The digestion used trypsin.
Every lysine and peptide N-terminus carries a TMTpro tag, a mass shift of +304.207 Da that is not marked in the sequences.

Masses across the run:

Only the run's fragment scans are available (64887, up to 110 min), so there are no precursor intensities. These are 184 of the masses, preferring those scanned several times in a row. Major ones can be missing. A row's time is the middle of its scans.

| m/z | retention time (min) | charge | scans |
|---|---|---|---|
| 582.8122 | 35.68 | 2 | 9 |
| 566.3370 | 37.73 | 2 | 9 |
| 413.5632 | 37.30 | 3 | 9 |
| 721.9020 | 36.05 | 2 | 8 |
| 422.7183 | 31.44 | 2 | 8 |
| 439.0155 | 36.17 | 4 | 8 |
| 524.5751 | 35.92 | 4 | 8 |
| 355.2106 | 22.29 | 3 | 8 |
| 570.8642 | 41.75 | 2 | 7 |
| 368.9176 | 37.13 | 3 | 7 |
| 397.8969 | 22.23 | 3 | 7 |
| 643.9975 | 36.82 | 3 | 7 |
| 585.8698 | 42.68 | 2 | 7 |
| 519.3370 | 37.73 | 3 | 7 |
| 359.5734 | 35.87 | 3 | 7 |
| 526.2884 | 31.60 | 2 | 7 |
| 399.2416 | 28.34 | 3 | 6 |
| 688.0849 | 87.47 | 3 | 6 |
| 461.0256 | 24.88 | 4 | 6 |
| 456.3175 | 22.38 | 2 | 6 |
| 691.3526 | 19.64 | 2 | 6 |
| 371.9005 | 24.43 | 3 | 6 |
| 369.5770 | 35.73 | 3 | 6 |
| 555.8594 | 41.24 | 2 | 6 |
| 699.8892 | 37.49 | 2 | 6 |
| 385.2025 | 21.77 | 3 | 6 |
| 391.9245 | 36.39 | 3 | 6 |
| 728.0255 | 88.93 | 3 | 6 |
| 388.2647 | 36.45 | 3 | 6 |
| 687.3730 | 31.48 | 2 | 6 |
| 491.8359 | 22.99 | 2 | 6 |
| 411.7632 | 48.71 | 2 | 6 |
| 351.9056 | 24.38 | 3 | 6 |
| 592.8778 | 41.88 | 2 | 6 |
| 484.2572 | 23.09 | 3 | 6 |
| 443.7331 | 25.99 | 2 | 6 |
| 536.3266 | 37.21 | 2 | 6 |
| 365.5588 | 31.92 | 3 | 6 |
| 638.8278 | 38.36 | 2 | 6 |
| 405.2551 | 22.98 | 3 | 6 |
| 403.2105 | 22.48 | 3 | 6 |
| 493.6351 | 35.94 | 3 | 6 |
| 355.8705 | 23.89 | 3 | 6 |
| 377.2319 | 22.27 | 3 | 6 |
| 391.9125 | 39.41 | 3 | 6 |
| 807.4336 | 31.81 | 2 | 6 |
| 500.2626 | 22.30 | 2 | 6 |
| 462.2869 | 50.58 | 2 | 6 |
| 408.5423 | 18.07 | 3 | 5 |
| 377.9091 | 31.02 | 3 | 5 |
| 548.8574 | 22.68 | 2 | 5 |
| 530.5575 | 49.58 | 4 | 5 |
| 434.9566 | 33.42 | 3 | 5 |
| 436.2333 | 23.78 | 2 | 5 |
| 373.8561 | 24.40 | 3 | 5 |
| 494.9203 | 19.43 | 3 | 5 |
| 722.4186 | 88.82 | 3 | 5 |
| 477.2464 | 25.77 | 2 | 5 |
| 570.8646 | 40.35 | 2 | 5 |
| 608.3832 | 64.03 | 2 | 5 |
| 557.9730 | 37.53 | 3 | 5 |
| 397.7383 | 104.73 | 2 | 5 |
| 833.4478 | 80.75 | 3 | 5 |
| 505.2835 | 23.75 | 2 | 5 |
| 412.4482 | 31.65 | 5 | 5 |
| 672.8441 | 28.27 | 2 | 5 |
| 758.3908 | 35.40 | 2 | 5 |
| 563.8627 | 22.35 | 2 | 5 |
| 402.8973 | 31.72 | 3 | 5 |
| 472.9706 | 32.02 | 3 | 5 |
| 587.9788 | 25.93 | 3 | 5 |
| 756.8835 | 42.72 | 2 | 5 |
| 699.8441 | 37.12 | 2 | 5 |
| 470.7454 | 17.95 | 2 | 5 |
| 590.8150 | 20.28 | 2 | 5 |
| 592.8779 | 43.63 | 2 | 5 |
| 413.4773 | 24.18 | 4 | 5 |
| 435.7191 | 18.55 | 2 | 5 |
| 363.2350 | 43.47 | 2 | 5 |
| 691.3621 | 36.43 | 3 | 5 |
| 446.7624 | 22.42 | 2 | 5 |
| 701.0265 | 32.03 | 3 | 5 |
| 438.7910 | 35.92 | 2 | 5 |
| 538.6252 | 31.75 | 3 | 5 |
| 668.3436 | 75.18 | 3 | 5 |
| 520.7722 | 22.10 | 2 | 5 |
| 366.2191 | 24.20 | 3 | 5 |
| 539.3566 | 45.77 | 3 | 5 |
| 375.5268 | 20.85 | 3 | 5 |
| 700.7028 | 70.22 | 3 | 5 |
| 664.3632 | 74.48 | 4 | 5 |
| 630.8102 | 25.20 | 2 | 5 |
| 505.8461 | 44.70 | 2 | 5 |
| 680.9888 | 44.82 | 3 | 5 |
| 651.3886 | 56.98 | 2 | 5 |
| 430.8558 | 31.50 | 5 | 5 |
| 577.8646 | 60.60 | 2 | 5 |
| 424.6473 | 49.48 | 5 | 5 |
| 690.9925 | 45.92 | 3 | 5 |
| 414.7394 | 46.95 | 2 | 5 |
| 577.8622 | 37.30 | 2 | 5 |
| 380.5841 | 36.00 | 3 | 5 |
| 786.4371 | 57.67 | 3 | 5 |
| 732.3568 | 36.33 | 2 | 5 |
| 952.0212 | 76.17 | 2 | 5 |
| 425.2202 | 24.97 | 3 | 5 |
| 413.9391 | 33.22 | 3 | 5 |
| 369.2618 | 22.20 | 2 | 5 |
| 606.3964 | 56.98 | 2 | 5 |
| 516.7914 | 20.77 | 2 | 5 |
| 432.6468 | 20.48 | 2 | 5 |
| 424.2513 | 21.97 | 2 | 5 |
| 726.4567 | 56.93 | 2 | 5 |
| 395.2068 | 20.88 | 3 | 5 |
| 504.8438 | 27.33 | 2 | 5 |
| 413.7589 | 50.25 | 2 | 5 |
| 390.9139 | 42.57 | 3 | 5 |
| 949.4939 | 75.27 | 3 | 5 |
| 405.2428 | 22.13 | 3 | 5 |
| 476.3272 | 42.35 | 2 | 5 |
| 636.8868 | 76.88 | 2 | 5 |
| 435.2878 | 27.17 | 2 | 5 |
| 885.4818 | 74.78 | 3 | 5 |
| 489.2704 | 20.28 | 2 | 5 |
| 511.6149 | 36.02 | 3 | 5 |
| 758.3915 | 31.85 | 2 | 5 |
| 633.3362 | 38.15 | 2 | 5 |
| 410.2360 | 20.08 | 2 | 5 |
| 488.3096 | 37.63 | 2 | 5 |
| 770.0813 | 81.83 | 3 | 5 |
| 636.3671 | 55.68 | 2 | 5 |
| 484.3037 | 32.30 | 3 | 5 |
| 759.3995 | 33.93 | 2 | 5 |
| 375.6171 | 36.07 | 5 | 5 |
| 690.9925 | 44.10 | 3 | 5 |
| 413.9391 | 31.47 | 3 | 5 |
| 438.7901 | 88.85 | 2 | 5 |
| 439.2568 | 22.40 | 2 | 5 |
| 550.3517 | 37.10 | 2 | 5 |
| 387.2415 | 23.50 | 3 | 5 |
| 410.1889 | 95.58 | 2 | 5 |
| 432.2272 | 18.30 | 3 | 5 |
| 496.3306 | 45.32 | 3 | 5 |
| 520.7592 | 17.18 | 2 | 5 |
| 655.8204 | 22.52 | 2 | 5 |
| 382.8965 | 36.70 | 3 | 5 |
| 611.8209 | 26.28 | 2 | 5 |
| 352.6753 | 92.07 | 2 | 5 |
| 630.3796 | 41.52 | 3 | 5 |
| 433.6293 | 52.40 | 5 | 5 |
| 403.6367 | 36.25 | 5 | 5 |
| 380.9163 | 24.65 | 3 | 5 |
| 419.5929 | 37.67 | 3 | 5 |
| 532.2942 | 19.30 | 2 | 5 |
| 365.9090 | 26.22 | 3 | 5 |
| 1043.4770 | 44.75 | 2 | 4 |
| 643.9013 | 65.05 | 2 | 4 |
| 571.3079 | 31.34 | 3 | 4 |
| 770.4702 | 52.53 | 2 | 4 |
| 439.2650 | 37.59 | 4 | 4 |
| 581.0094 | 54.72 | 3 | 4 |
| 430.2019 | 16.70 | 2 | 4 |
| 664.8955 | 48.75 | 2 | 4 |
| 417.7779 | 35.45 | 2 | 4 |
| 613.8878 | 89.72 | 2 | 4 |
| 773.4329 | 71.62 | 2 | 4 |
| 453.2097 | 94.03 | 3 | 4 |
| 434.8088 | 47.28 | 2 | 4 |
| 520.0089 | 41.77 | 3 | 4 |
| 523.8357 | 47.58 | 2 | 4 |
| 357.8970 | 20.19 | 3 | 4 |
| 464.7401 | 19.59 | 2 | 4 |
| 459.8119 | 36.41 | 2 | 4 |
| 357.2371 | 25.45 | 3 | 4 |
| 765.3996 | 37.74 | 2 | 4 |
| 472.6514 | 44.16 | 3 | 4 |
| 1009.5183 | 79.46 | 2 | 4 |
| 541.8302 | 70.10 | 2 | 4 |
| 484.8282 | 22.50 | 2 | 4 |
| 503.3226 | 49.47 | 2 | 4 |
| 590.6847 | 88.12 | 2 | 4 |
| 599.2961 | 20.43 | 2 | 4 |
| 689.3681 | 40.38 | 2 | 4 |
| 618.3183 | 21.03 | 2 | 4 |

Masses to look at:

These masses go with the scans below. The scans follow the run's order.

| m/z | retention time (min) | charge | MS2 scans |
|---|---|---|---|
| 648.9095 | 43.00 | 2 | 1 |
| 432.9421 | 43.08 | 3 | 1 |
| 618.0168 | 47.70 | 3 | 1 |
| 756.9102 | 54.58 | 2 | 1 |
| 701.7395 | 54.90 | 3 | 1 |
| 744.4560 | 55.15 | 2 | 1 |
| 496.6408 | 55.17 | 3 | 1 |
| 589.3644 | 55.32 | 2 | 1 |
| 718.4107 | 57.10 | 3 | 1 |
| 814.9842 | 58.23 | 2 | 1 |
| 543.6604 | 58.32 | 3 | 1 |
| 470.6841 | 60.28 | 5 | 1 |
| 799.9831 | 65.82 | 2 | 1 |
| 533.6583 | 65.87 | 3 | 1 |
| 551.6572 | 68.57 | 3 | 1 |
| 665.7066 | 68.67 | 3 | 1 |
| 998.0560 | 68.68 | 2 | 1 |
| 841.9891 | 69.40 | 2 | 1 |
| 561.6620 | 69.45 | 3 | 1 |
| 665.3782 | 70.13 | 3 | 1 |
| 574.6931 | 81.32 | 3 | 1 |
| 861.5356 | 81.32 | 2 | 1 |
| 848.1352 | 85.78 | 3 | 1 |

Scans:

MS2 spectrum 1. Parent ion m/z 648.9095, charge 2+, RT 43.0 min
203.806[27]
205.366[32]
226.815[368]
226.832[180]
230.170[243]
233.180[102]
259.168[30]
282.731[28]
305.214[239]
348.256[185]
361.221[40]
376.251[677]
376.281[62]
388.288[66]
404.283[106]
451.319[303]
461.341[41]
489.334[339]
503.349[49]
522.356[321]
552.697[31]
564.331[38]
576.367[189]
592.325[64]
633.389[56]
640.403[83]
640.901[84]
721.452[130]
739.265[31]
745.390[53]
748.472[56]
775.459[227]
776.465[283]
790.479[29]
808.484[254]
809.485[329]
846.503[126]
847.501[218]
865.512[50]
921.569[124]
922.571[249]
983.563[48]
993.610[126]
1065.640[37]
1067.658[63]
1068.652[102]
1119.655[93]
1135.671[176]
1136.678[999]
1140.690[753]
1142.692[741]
Assignments: 451.319 y1; 522.356 y2; 721.452 y4; 808.484 y5; 921.569 y6; 376.251 b1; 489.334 b2; 576.367 b3; 775.459 b5; 846.503 b6; 633.389 y3-NH3; 790.479 y5-H2O; 348.256 a1; 461.341 a2; 305.214 cleaved tag
Match: AISAQAK, confident, 98%

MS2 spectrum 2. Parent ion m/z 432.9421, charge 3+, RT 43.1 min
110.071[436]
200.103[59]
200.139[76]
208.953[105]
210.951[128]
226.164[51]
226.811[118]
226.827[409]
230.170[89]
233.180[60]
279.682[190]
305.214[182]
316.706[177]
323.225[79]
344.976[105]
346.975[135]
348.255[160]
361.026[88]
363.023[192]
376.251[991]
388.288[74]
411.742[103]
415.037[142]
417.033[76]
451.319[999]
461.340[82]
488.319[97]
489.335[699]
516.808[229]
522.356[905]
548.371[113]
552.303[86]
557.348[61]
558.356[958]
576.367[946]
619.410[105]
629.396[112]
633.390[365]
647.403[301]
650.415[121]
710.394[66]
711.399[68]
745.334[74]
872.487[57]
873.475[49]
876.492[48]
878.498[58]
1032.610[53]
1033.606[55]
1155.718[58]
Same neutral mass as scan 1, at another charge and at about the same time. Recurring here: that scan's b1, b2, b3, y1 and y2.
Assignments: 451.319 y1; 226.164 y1^2; 522.356 y2; 650.415 y3; 376.251 b1; 489.335 b2; 576.367 b3; 647.403 b4; 633.390 y3-NH3; 558.356 b3-H2O; 629.396 b4-H2O; 348.255 a1; 461.340 a2; 548.371 a3; 619.410 a4; 200.103 internal-AQ; 305.214 cleaved tag
Match: AISAQAK, fairly confident, 95%

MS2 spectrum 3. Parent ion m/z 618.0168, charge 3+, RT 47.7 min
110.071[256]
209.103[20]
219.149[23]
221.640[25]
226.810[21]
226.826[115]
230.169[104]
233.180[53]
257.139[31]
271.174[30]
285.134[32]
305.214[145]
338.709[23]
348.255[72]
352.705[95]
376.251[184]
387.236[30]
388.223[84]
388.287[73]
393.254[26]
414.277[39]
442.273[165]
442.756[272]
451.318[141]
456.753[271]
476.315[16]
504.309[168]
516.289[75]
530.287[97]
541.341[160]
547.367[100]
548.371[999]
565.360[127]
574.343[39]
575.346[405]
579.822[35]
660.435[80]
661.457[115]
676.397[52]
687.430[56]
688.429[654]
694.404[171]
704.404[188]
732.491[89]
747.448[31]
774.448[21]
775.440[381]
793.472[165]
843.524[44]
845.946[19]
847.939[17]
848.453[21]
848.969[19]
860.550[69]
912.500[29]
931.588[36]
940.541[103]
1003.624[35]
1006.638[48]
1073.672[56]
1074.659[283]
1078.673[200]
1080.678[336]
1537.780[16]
Assignments: 451.318 y1; 565.360 y2; 694.404 y3; 793.472 y4; 940.541 y5; 442.273 b1; 221.640 b1^2; 541.341 b2; 271.174 b2^2; 704.404 b3; 352.705 b3^2; 775.440 b4; 388.223 b4^2; 912.500 b5; 456.753 b5^2; 530.287 b6^2; 579.822 b7^2; 676.397 y3-H2O; 414.277 a1; 747.448 a4; 110.071 Imm-H; 305.214 cleaved tag
Match: HVYAHFVENK, confident, 99%

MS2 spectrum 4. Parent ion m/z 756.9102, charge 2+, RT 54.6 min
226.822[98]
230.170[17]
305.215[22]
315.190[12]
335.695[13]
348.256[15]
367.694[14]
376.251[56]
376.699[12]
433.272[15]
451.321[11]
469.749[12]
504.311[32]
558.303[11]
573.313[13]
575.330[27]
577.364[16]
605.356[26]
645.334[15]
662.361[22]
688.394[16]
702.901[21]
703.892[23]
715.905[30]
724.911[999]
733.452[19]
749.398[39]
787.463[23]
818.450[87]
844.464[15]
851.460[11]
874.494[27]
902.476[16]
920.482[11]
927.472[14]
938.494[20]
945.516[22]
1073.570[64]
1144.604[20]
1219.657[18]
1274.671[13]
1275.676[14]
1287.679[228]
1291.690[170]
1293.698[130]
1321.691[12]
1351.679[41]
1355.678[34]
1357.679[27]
Assignments: 575.330 y5; 662.361 y6; 376.251 b1; 433.272 b2; 504.311 b3; 605.356 b4; 851.460 b6; 938.494 b7; 558.303 y5-NH3; 645.334 y6-NH3; 844.464 y8-CH4SO; 945.516 y9-CH4SO; 1073.570 y11-CH4SO; 688.394 b5-CH4SO; 787.463 b6-CH4SO; 874.494 b7-CH4SO; 920.482 b7-H2O; 348.256 a1; 577.364 a4; 724.911 parent-CH4SO^2; 305.215 cleaved tag
Match: AGATM[+15.9949]VSPFVGR, fairly confident, 90%

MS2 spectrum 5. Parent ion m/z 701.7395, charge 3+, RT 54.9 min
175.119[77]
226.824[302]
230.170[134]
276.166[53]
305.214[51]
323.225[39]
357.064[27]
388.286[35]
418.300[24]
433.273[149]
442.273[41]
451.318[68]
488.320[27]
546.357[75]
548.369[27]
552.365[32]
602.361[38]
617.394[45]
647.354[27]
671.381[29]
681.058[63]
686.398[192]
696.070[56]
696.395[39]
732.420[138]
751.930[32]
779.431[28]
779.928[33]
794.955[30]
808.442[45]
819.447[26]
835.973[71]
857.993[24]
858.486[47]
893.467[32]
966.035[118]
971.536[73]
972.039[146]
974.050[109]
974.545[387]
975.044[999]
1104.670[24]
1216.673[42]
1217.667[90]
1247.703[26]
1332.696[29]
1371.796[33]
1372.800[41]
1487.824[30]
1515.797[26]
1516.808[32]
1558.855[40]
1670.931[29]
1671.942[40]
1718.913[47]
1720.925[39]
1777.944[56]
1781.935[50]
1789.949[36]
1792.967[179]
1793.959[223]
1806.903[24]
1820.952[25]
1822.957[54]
Assignments: 175.119 y1; 276.166 y2; 488.320 y4; 602.361 y5; 1371.796 y9; 686.398 y9^2; 779.431 y11^2; 1670.931 y12; 835.973 y12^2; 433.273 b1; 546.357 b2; 617.394 b3; 732.420 b4; 819.447 b5; 808.442 b9^2; 1104.670 y7-NH3; 696.070 parent-NH3^3; 305.214 cleaved tag; 779.928 y11^2 13C; 1372.800 y9 13C; 1671.942 y12 13C
Match: QLADSYSKNVITR, confident, 99%

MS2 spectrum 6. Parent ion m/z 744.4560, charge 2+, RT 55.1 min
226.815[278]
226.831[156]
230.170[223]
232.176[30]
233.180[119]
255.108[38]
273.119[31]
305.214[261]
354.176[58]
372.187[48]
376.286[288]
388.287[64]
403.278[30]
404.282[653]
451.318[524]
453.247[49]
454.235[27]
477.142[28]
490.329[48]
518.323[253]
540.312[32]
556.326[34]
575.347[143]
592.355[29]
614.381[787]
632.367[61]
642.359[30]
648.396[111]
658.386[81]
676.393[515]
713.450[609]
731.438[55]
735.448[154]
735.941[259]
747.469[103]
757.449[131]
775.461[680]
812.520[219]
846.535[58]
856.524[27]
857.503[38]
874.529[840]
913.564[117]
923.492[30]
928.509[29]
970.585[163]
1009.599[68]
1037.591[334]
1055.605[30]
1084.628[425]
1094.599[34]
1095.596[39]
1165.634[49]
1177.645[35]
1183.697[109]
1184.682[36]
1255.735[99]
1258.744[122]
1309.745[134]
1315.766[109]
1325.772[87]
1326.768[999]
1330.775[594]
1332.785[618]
Assignments: 451.318 y1; 614.381 y2; 713.450 y3; 812.520 y4; 913.564 y5; 970.585 y6; 1084.628 y7; 404.282 b1; 518.323 b2; 575.347 b3; 676.393 b4; 775.461 b5; 874.529 b6; 1037.591 b7; 658.386 b4-H2O; 757.449 b5-H2O; 856.524 b6-H2O; 857.503 b6-NH3; 376.286 a1; 490.329 a2; 648.396 a4; 747.469 a5; 846.535 a6; 1009.599 a7; 735.448 parent-H2O^2; 735.941 parent-NH3^2; 255.108 internal-NGT-H2O; 273.119 internal-NGT; 372.187 internal-NGTV; 305.214 cleaved tag
Match: VNGTVVYK, confident, 99%

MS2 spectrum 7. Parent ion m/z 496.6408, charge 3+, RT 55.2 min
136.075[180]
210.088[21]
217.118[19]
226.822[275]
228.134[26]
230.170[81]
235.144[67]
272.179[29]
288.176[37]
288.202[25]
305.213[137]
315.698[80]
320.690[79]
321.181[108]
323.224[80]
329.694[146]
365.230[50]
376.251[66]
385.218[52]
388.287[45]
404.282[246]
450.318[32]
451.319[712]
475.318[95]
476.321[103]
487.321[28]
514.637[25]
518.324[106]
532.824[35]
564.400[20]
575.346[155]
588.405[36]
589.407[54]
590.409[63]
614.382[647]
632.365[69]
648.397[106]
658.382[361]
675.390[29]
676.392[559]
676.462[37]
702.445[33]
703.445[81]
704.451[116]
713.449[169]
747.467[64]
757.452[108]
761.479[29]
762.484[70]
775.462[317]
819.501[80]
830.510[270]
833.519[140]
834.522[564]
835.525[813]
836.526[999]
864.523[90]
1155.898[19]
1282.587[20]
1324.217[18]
The same neutral mass as scan 6, in a different charge state and at about the same time. Shared peaks include scan 6's b1, b2, b3, b4, b5, y1, y2 and y3.
Assignments: 451.319 y1; 614.382 y2; 713.449 y3; 404.282 b1; 518.324 b2; 575.346 b3; 676.392 b4; 775.462 b5; 658.382 b4-H2O; 757.452 b5-H2O; 648.397 a4; 747.467 a5; 136.075 Imm-Y; 305.213 cleaved tag
Match: VNGTVVYK, confident, 99%

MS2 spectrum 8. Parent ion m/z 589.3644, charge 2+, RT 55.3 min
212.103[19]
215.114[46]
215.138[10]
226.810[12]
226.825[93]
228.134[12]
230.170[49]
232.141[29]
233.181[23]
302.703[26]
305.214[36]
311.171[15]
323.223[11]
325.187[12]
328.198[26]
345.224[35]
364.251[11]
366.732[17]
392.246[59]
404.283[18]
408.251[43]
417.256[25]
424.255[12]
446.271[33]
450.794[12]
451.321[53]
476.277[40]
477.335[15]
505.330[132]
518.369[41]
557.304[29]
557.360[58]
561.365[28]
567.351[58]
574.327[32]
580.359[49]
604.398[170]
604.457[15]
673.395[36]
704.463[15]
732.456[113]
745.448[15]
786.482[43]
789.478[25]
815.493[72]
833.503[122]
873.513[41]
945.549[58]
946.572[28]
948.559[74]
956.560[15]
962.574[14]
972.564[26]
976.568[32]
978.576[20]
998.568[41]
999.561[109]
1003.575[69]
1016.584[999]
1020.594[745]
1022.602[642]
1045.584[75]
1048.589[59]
Assignments: 232.141 y2; 345.224 y3; 446.271 y4; 574.327 y5; 673.395 y6; 786.482 y7; 392.246 b1; 505.330 b2; 604.398 b3; 732.456 b4; 833.503 b5; 215.114 y2-NH3; 328.198 y3-NH3; 557.304 y5-NH3; 815.493 b5-H2O; 364.251 a1; 477.335 a2; 704.463 a4; 580.359 parent-H2O^2; 305.214 cleaved tag
Match: SLVQTIGR, confident, 99%

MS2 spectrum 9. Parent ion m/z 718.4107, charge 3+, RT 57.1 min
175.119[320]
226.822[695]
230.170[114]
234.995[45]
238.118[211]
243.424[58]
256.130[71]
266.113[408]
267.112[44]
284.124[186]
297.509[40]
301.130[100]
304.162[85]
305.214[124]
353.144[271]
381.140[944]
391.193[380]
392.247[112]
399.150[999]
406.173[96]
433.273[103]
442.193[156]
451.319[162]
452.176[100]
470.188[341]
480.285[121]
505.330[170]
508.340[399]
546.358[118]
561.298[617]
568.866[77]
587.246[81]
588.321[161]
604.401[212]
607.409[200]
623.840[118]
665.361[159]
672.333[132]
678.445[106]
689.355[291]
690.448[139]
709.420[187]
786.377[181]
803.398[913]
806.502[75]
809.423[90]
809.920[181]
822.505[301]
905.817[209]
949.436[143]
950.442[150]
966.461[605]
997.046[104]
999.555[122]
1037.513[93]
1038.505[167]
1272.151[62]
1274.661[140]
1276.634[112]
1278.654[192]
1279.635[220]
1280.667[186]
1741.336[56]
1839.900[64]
Assignments: 451.319 y1; 508.340 y2; 607.409 y3; 678.445 y4; 806.502 y5; 433.273 b1; 546.358 b2; 709.420 b3; 822.505 b4; 480.285 b5^2; 588.321 b7^2; 623.840 b8^2; 665.361 b9-H2O^2; 305.214 cleaved tag
Match: QIYLHTDATQAVGK, confident, 99%

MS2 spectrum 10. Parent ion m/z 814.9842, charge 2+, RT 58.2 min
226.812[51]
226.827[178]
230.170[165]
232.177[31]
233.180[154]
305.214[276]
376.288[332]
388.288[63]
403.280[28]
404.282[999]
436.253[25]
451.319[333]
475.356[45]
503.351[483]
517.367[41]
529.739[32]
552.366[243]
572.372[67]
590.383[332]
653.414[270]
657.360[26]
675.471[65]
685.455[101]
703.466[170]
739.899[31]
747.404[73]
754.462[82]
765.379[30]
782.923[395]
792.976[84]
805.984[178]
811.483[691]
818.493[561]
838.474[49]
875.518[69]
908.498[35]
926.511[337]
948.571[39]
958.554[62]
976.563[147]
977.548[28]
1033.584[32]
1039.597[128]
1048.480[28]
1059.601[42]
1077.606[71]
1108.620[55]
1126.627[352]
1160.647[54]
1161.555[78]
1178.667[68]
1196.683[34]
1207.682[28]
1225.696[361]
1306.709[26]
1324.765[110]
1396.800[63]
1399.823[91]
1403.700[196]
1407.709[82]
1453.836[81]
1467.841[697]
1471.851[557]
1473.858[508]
Assignments: 451.319 y1; 552.366 y2; 653.414 y3; 754.462 y4; 811.483 y5; 926.511 y6; 1039.597 y7; 1126.627 y8; 1225.696 y9; 404.282 b1; 503.351 b2; 590.383 b3; 703.466 b4; 818.493 b5; 875.518 b6; 976.563 b7; 1077.606 b8; 1178.667 b9; 908.498 y6-H2O; 1108.620 y8-H2O; 1207.682 y9-H2O; 572.372 b3-H2O; 685.455 b4-H2O; 958.554 b7-H2O; 1059.601 b8-H2O; 1160.647 b9-H2O; 376.288 a1; 475.356 a2; 675.471 a4; 948.571 a7; 805.984 parent-H2O^2; 305.214 cleaved tag
Match: VVSIDGTTTK, fairly confident, 90%

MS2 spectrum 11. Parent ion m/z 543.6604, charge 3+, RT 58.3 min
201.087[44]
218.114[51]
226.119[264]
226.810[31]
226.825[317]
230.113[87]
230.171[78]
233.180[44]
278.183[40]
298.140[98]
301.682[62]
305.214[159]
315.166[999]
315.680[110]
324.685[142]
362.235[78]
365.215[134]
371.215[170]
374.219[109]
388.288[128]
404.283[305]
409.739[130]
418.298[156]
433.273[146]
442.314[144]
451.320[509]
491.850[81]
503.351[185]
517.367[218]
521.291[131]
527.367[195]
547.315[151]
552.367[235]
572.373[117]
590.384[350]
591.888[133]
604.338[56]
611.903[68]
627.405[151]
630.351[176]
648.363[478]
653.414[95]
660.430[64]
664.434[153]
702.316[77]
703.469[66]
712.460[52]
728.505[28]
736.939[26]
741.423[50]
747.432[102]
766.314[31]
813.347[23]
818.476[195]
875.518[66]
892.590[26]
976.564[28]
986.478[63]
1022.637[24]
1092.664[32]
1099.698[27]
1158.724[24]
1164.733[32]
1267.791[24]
The same neutral mass as scan 10, in a different charge state and at about the same time. The peaks in common include that scan's b2, b3, b4, b6, b7, y1, y2 and y3.
Assignments: 451.320 y1; 552.367 y2; 653.414 y3; 404.283 b1; 503.351 b2; 590.384 b3; 703.469 b4; 875.518 b6; 976.564 b7; 572.373 b3-H2O; 305.214 cleaved tag
Match: VVSIDGTTTK, confident, 99%

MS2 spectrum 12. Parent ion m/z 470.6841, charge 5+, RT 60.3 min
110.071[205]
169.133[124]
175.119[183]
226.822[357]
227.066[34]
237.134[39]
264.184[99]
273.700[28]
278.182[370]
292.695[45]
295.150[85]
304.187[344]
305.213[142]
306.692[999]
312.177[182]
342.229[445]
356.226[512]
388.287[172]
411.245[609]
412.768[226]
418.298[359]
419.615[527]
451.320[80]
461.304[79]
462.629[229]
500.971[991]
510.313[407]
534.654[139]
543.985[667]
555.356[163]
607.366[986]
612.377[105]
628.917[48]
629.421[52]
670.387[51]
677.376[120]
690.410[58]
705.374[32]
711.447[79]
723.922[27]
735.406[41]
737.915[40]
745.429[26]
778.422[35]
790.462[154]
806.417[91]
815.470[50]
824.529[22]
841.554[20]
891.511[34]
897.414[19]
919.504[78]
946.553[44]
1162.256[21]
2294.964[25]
Assignments: 175.119 y1; 312.177 y2; 411.245 y3; 510.313 y4; 607.366 y5; 304.187 y5^2; 418.298 b1; 555.356 b2; 278.182 b2^2; 612.377 b3; 306.692 b3^2; 711.447 b4; 356.226 b4^2; 824.529 b5; 412.768 b5^2; 628.917 b6^2; 419.615 b6^3; 462.629 b7^3; 500.971 b8^3; 815.470 b9^2; 543.985 b9^3; 295.150 y2-NH3; 237.134 internal-VH; 677.376 internal-KED; 790.462 internal-LKED; 806.417 internal-KEDE; 110.071 Imm-H; 305.213 cleaved tag; 629.421 b6^2 13C
Match: LHGVLKEDELPVVHR, confident, 99%

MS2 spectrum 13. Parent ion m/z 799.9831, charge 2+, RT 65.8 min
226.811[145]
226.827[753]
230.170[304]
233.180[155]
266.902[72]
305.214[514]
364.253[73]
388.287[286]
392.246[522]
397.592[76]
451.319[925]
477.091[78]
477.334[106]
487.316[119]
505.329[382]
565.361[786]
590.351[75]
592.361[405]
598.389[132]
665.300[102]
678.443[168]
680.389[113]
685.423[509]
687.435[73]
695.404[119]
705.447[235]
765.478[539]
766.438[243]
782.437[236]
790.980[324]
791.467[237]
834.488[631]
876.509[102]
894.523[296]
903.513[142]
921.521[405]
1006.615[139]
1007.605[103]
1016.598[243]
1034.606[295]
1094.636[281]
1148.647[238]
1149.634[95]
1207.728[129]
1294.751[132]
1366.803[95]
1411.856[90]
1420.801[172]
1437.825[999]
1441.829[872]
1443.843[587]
Assignments: 451.319 y1; 565.361 y2; 678.443 y3; 765.478 y4; 894.523 y5; 1007.605 y6; 1094.636 y7; 1207.728 y8; 392.246 b1; 505.329 b2; 592.361 b3; 705.447 b4; 834.488 b5; 921.521 b6; 1034.606 b7; 1148.647 b8; 876.509 y5-H2O; 487.316 b2-H2O; 687.435 b4-H2O; 903.513 b6-H2O; 1016.598 b7-H2O; 364.253 a1; 477.334 a2; 1006.615 a7; 790.980 parent-H2O^2; 791.467 parent-NH3^2; 305.214 cleaved tag
Match: SISLESINK, confident, 99%

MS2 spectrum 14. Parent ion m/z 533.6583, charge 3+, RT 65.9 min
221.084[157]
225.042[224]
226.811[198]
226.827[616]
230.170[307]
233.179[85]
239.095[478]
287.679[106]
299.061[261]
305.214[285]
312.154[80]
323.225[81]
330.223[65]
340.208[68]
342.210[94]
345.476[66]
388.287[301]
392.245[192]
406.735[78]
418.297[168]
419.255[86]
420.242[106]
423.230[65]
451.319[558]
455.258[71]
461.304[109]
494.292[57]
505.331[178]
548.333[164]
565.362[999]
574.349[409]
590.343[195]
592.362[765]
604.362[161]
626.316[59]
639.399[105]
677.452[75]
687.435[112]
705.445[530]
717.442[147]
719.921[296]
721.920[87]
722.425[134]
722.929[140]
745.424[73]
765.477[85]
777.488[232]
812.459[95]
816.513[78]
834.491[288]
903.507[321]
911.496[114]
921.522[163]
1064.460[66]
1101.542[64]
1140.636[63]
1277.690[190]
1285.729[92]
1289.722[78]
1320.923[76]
The same neutral mass as scan 13, at another charge and at about the same time. The peaks in common include scan 13's b2, b3, b4, b5, b6, y1, y2 and y4.
Assignments: 451.319 y1; 565.362 y2; 765.477 y4; 604.362 y8^2; 392.245 b1; 505.331 b2; 592.362 b3; 705.445 b4; 834.491 b5; 921.522 b6; 548.333 y2-NH3; 574.349 b3-H2O; 687.435 b4-H2O; 903.507 b6-H2O; 677.452 a4; 305.214 cleaved tag
Match: SISLESINK, confident, 99%

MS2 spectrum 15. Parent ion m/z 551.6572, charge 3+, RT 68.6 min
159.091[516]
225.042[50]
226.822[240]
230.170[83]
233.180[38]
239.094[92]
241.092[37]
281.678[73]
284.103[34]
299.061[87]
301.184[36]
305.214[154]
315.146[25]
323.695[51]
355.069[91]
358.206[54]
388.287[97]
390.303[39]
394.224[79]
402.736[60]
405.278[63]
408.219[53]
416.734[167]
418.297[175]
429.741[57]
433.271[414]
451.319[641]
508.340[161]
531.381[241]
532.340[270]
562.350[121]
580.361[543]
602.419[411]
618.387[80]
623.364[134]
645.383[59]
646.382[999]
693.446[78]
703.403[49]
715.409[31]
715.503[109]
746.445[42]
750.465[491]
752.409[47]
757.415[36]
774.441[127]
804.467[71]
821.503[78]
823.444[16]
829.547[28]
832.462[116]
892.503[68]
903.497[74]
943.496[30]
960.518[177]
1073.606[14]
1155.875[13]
Assignments: 451.319 y1; 580.361 y2; 693.446 y3; 750.465 y4; 821.503 y5; 433.271 b1; 532.340 b2; 646.382 b3; 832.462 b4; 903.497 b5; 960.518 b6; 1073.606 b7; 562.350 y2-H2O; 281.678 y2-H2O^2; 943.496 b6-NH3; 405.278 a1; 618.387 a3; 804.467 a4; 315.146 internal-WAG; 159.091 Imm-W; 305.214 cleaved tag
Match: QVNWAGLEK, confident, 99%

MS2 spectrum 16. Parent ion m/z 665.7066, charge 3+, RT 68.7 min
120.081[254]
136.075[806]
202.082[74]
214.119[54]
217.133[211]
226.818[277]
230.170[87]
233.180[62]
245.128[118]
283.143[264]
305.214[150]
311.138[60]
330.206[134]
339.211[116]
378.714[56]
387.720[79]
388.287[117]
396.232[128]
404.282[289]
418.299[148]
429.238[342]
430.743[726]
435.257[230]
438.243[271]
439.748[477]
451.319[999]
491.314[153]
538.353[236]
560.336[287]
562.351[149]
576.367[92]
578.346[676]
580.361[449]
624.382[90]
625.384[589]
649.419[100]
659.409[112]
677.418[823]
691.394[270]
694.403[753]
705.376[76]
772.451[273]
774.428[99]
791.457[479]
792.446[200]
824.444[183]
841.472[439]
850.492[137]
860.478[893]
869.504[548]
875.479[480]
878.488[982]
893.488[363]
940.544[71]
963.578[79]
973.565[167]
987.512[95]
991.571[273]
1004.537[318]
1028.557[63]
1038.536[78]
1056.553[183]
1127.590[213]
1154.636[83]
Assignments: 451.319 y1; 580.361 y2; 694.403 y3; 841.472 y4; 1004.537 y5; 404.282 b1; 491.314 b2; 578.346 b3; 677.418 b4; 791.457 b5; 878.488 b6; 991.571 b7; 1154.636 b8; 562.351 y2-H2O; 824.444 y4-NH3; 987.512 y5-NH3; 560.336 b3-H2O; 659.409 b4-H2O; 774.428 b5-NH3; 860.478 b6-H2O; 973.565 b7-H2O; 649.419 a4; 850.492 a6; 963.578 a7; 202.082 internal-NS; 214.119 internal-VN; 283.143 internal-YF-CO; 311.138 internal-YF; 120.081 Imm-F; 136.075 Imm-Y; 305.214 cleaved tag
Match: VSSVNSIYFNEK, confident, 99%
Looks chimeric with: IGTDTTYAPFSSK, charge 3, m/z 666.04; its peaks: 538.353 y2; 576.367 b3; 625.384 y3; 691.394 b4; 772.451 y4; 792.446 b5; 869.504 y5; 893.488 b6; 940.544 y6; 1056.553 b7; 1127.590 b8

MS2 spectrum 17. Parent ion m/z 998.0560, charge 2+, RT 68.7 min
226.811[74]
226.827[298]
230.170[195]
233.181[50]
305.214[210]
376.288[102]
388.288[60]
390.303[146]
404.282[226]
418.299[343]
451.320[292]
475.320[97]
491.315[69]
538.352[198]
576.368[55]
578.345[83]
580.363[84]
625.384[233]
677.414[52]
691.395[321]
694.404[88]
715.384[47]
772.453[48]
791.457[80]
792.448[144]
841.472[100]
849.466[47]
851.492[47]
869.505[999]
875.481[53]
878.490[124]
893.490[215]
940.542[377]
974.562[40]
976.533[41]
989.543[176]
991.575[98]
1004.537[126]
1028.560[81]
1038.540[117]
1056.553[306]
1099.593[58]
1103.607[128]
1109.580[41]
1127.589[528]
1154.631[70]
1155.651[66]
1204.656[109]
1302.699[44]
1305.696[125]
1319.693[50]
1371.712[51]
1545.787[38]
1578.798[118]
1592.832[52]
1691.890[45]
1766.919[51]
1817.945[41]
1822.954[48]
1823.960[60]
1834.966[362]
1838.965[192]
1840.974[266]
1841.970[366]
The same neutral mass as scan 16, at another charge and at about the same time. The peaks in common include scan 16's b6, b7, b8, y1, y2, y3, y4 and y5.
Assignments: 451.320 y1; 580.363 y2; 694.404 y3; 841.472 y4; 1004.537 y5; 1204.656 y7; 404.282 b1; 491.315 b2; 578.345 b3; 677.414 b4; 791.457 b5; 878.490 b6; 991.575 b7; 1154.631 b8; 376.288 a1; 989.543 parent-NH3^2; 305.214 cleaved tag
Match: VSSVNSIYFNEK, confident, 99%

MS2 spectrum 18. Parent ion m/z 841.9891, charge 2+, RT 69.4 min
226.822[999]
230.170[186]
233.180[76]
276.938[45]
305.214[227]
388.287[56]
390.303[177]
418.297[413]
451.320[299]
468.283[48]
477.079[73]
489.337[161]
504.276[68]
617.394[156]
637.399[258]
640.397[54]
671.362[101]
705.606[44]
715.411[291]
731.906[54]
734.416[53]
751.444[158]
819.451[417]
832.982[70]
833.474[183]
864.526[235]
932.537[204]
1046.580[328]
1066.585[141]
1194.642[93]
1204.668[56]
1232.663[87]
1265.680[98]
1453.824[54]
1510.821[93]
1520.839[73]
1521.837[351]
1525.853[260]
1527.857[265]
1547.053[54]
Assignments: 451.320 y1; 637.399 y2; 751.444 y3; 864.526 y4; 1066.585 y6; 1194.642 y7; 1265.680 y8; 418.297 b1; 489.337 b2; 617.394 b3; 819.451 b5; 932.537 b6; 1046.580 b7; 1232.663 b8; 734.416 y3-NH3; 390.303 a1; 1204.668 a8; 832.982 parent-H2O^2; 833.474 parent-NH3^2; 305.214 cleaved tag
Match: LAQSDLNWK, confident, 99%

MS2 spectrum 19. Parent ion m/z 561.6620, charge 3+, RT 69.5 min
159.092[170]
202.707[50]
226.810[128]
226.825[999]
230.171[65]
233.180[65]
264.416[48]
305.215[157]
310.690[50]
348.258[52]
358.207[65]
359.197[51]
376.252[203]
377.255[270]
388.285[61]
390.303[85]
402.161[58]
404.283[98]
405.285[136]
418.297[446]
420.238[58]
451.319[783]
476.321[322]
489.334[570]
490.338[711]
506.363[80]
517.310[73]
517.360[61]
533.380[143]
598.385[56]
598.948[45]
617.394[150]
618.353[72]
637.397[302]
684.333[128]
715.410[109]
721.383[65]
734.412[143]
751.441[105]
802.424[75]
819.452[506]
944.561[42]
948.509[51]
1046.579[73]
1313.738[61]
The same neutral mass as scan 18, in a different charge state and at about the same time. Shared peaks include scan 18's b1, b2, b3, b5, b7, y1, y2 and y3.
Assignments: 451.319 y1; 637.397 y2; 751.441 y3; 418.297 b1; 489.334 b2; 617.394 b3; 819.452 b5; 1046.579 b7; 310.690 y2-NH3^2; 734.412 y3-NH3; 802.424 b5-NH3; 390.303 a1; 402.161 internal-AQSD; 159.092 Imm-W; 305.215 cleaved tag
Match: LAQSDLNWK, confident, 99%

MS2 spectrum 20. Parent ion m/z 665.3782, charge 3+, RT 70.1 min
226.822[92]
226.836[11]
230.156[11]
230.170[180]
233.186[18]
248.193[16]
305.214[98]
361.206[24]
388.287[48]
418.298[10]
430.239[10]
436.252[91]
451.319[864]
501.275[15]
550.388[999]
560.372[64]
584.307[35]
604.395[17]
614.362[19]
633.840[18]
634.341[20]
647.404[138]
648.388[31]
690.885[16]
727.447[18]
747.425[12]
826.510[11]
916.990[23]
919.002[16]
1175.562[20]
Assignments: 430.239 y4; 501.275 y5; 614.362 y6; 727.447 y7; 826.510 y8; 584.307 b8^2; 633.840 b9^2; 305.214 cleaved tag; 634.341 b9^2 13C
Match: RNTSGAFEVLLATPGR at M+1, fairly confident, 90%

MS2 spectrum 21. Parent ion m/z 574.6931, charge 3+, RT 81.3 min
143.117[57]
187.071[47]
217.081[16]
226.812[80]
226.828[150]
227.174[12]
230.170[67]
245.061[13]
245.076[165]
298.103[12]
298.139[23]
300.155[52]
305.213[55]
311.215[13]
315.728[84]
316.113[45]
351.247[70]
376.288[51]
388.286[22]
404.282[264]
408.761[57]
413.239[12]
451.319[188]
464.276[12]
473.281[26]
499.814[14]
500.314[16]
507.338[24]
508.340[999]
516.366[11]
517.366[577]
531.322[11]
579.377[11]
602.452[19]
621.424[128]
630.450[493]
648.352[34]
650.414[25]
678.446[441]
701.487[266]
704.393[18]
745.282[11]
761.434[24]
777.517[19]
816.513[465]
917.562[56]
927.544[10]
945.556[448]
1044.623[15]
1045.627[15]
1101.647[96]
Assignments: 451.319 y1; 508.340 y2; 621.424 y3; 311.215 y3^2; 678.446 y4; 777.517 y5; 404.282 b1; 517.366 b2; 630.450 b3; 701.487 b4; 816.513 b5; 945.556 b6; 1044.623 b7; 1101.647 b8; 927.544 b6-H2O; 376.288 a1; 602.452 a3; 917.562 a6; 187.071 internal-AD; 217.081 internal-DE-CO; 227.174 internal-LL; 245.076 internal-DE; 298.103 internal-ADE-H2O; 300.155 internal-LAD; 316.113 internal-ADE; 413.239 internal-LLAD; 305.213 cleaved tag; 1045.627 b7 13C
Match: VLLADEVGLGK, fairly confident, 95%

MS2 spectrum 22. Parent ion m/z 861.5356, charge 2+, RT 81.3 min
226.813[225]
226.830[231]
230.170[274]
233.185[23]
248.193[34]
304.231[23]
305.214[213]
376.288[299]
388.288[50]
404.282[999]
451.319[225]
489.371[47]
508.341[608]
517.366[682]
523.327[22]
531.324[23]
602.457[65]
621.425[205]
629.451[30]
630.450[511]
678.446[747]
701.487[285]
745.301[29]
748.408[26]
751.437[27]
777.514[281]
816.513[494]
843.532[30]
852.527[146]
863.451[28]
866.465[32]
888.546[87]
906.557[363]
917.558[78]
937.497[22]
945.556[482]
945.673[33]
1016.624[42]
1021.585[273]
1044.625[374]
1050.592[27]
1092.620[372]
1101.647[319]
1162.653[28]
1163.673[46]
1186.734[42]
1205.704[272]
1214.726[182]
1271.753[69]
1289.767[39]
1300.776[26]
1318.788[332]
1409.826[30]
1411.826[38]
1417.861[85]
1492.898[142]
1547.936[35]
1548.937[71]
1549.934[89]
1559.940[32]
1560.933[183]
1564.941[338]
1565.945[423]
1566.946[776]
The same neutral mass as scan 21, at another charge and at about the same time. Recurring here: scan 21's b6, b7, b8, y1, y2, y3, y4 and y5.
Assignments: 451.319 y1; 508.341 y2; 621.425 y3; 678.446 y4; 777.514 y5; 906.557 y6; 1021.585 y7; 1092.620 y8; 1205.704 y9; 1318.788 y10; 404.282 b1; 517.366 b2; 630.450 b3; 701.487 b4; 816.513 b5; 945.556 b6; 1044.625 b7; 1101.647 b8; 1214.726 b9; 1271.753 b10; 888.546 y6-H2O; 1300.776 y10-H2O; 376.288 a1; 489.371 a2; 602.457 a3; 917.558 a6; 1016.624 a7; 1186.734 a9; 852.527 parent-H2O^2; 305.214 cleaved tag
Match: VLLADEVGLGK, fairly confident, 95%

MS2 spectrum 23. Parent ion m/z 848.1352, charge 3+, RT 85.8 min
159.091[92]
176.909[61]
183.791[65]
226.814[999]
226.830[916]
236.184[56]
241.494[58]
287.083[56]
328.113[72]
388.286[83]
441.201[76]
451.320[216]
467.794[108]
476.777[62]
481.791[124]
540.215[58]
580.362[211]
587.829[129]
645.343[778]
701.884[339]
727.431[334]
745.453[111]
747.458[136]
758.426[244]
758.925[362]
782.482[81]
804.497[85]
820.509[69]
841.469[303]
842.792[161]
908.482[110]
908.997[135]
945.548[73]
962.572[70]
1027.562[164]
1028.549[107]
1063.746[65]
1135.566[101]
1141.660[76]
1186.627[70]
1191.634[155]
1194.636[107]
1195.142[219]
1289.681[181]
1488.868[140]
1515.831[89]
Assignments: 451.320 y1; 580.362 y2; 727.431 y3; 841.469 y4; 962.572 b6; 481.791 b6^2; 587.829 b8^2; 1289.681 b9; 645.343 b9^2; 701.884 b10^2; 758.426 b11^2; 908.482 b13^2; 782.482 b5-NH3; 945.548 b6-NH3; 328.113 internal-PDD; 441.201 internal-PDDI; 159.091 Imm-W; 758.925 b11^2 13C
Match: GRAPLYPDDILWNFEK, confident, 99%

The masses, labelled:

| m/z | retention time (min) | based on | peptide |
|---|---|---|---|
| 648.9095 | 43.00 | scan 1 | AISAQAK |
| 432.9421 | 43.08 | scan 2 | AISAQAK |
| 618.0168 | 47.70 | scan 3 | HVYAHFVENK |
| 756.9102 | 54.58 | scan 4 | AGATM[+15.9949]VSPFVGR |
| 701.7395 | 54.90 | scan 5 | QLADSYSKNVITR |
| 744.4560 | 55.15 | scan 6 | VNGTVVYK |
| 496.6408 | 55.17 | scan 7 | VNGTVVYK |
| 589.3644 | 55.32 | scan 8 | SLVQTIGR |
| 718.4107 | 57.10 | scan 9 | QIYLHTDATQAVGK |
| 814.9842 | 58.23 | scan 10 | VVSIDGTTTK |
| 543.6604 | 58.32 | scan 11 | VVSIDGTTTK |
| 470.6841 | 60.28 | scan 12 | LHGVLKEDELPVVHR |
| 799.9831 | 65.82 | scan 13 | SISLESINK |
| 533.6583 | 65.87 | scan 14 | SISLESINK |
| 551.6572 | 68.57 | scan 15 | QVNWAGLEK |
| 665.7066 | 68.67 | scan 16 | VSSVNSIYFNEK |
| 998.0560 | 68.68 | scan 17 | VSSVNSIYFNEK |
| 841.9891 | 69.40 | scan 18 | LAQSDLNWK |
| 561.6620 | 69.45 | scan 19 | LAQSDLNWK |
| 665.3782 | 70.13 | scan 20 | RNTSGAFEVLLATPGR at M+1 |
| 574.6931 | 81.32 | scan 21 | VLLADEVGLGK |
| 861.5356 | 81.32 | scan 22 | VLLADEVGLGK |
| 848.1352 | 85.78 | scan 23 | GRAPLYPDDILWNFEK |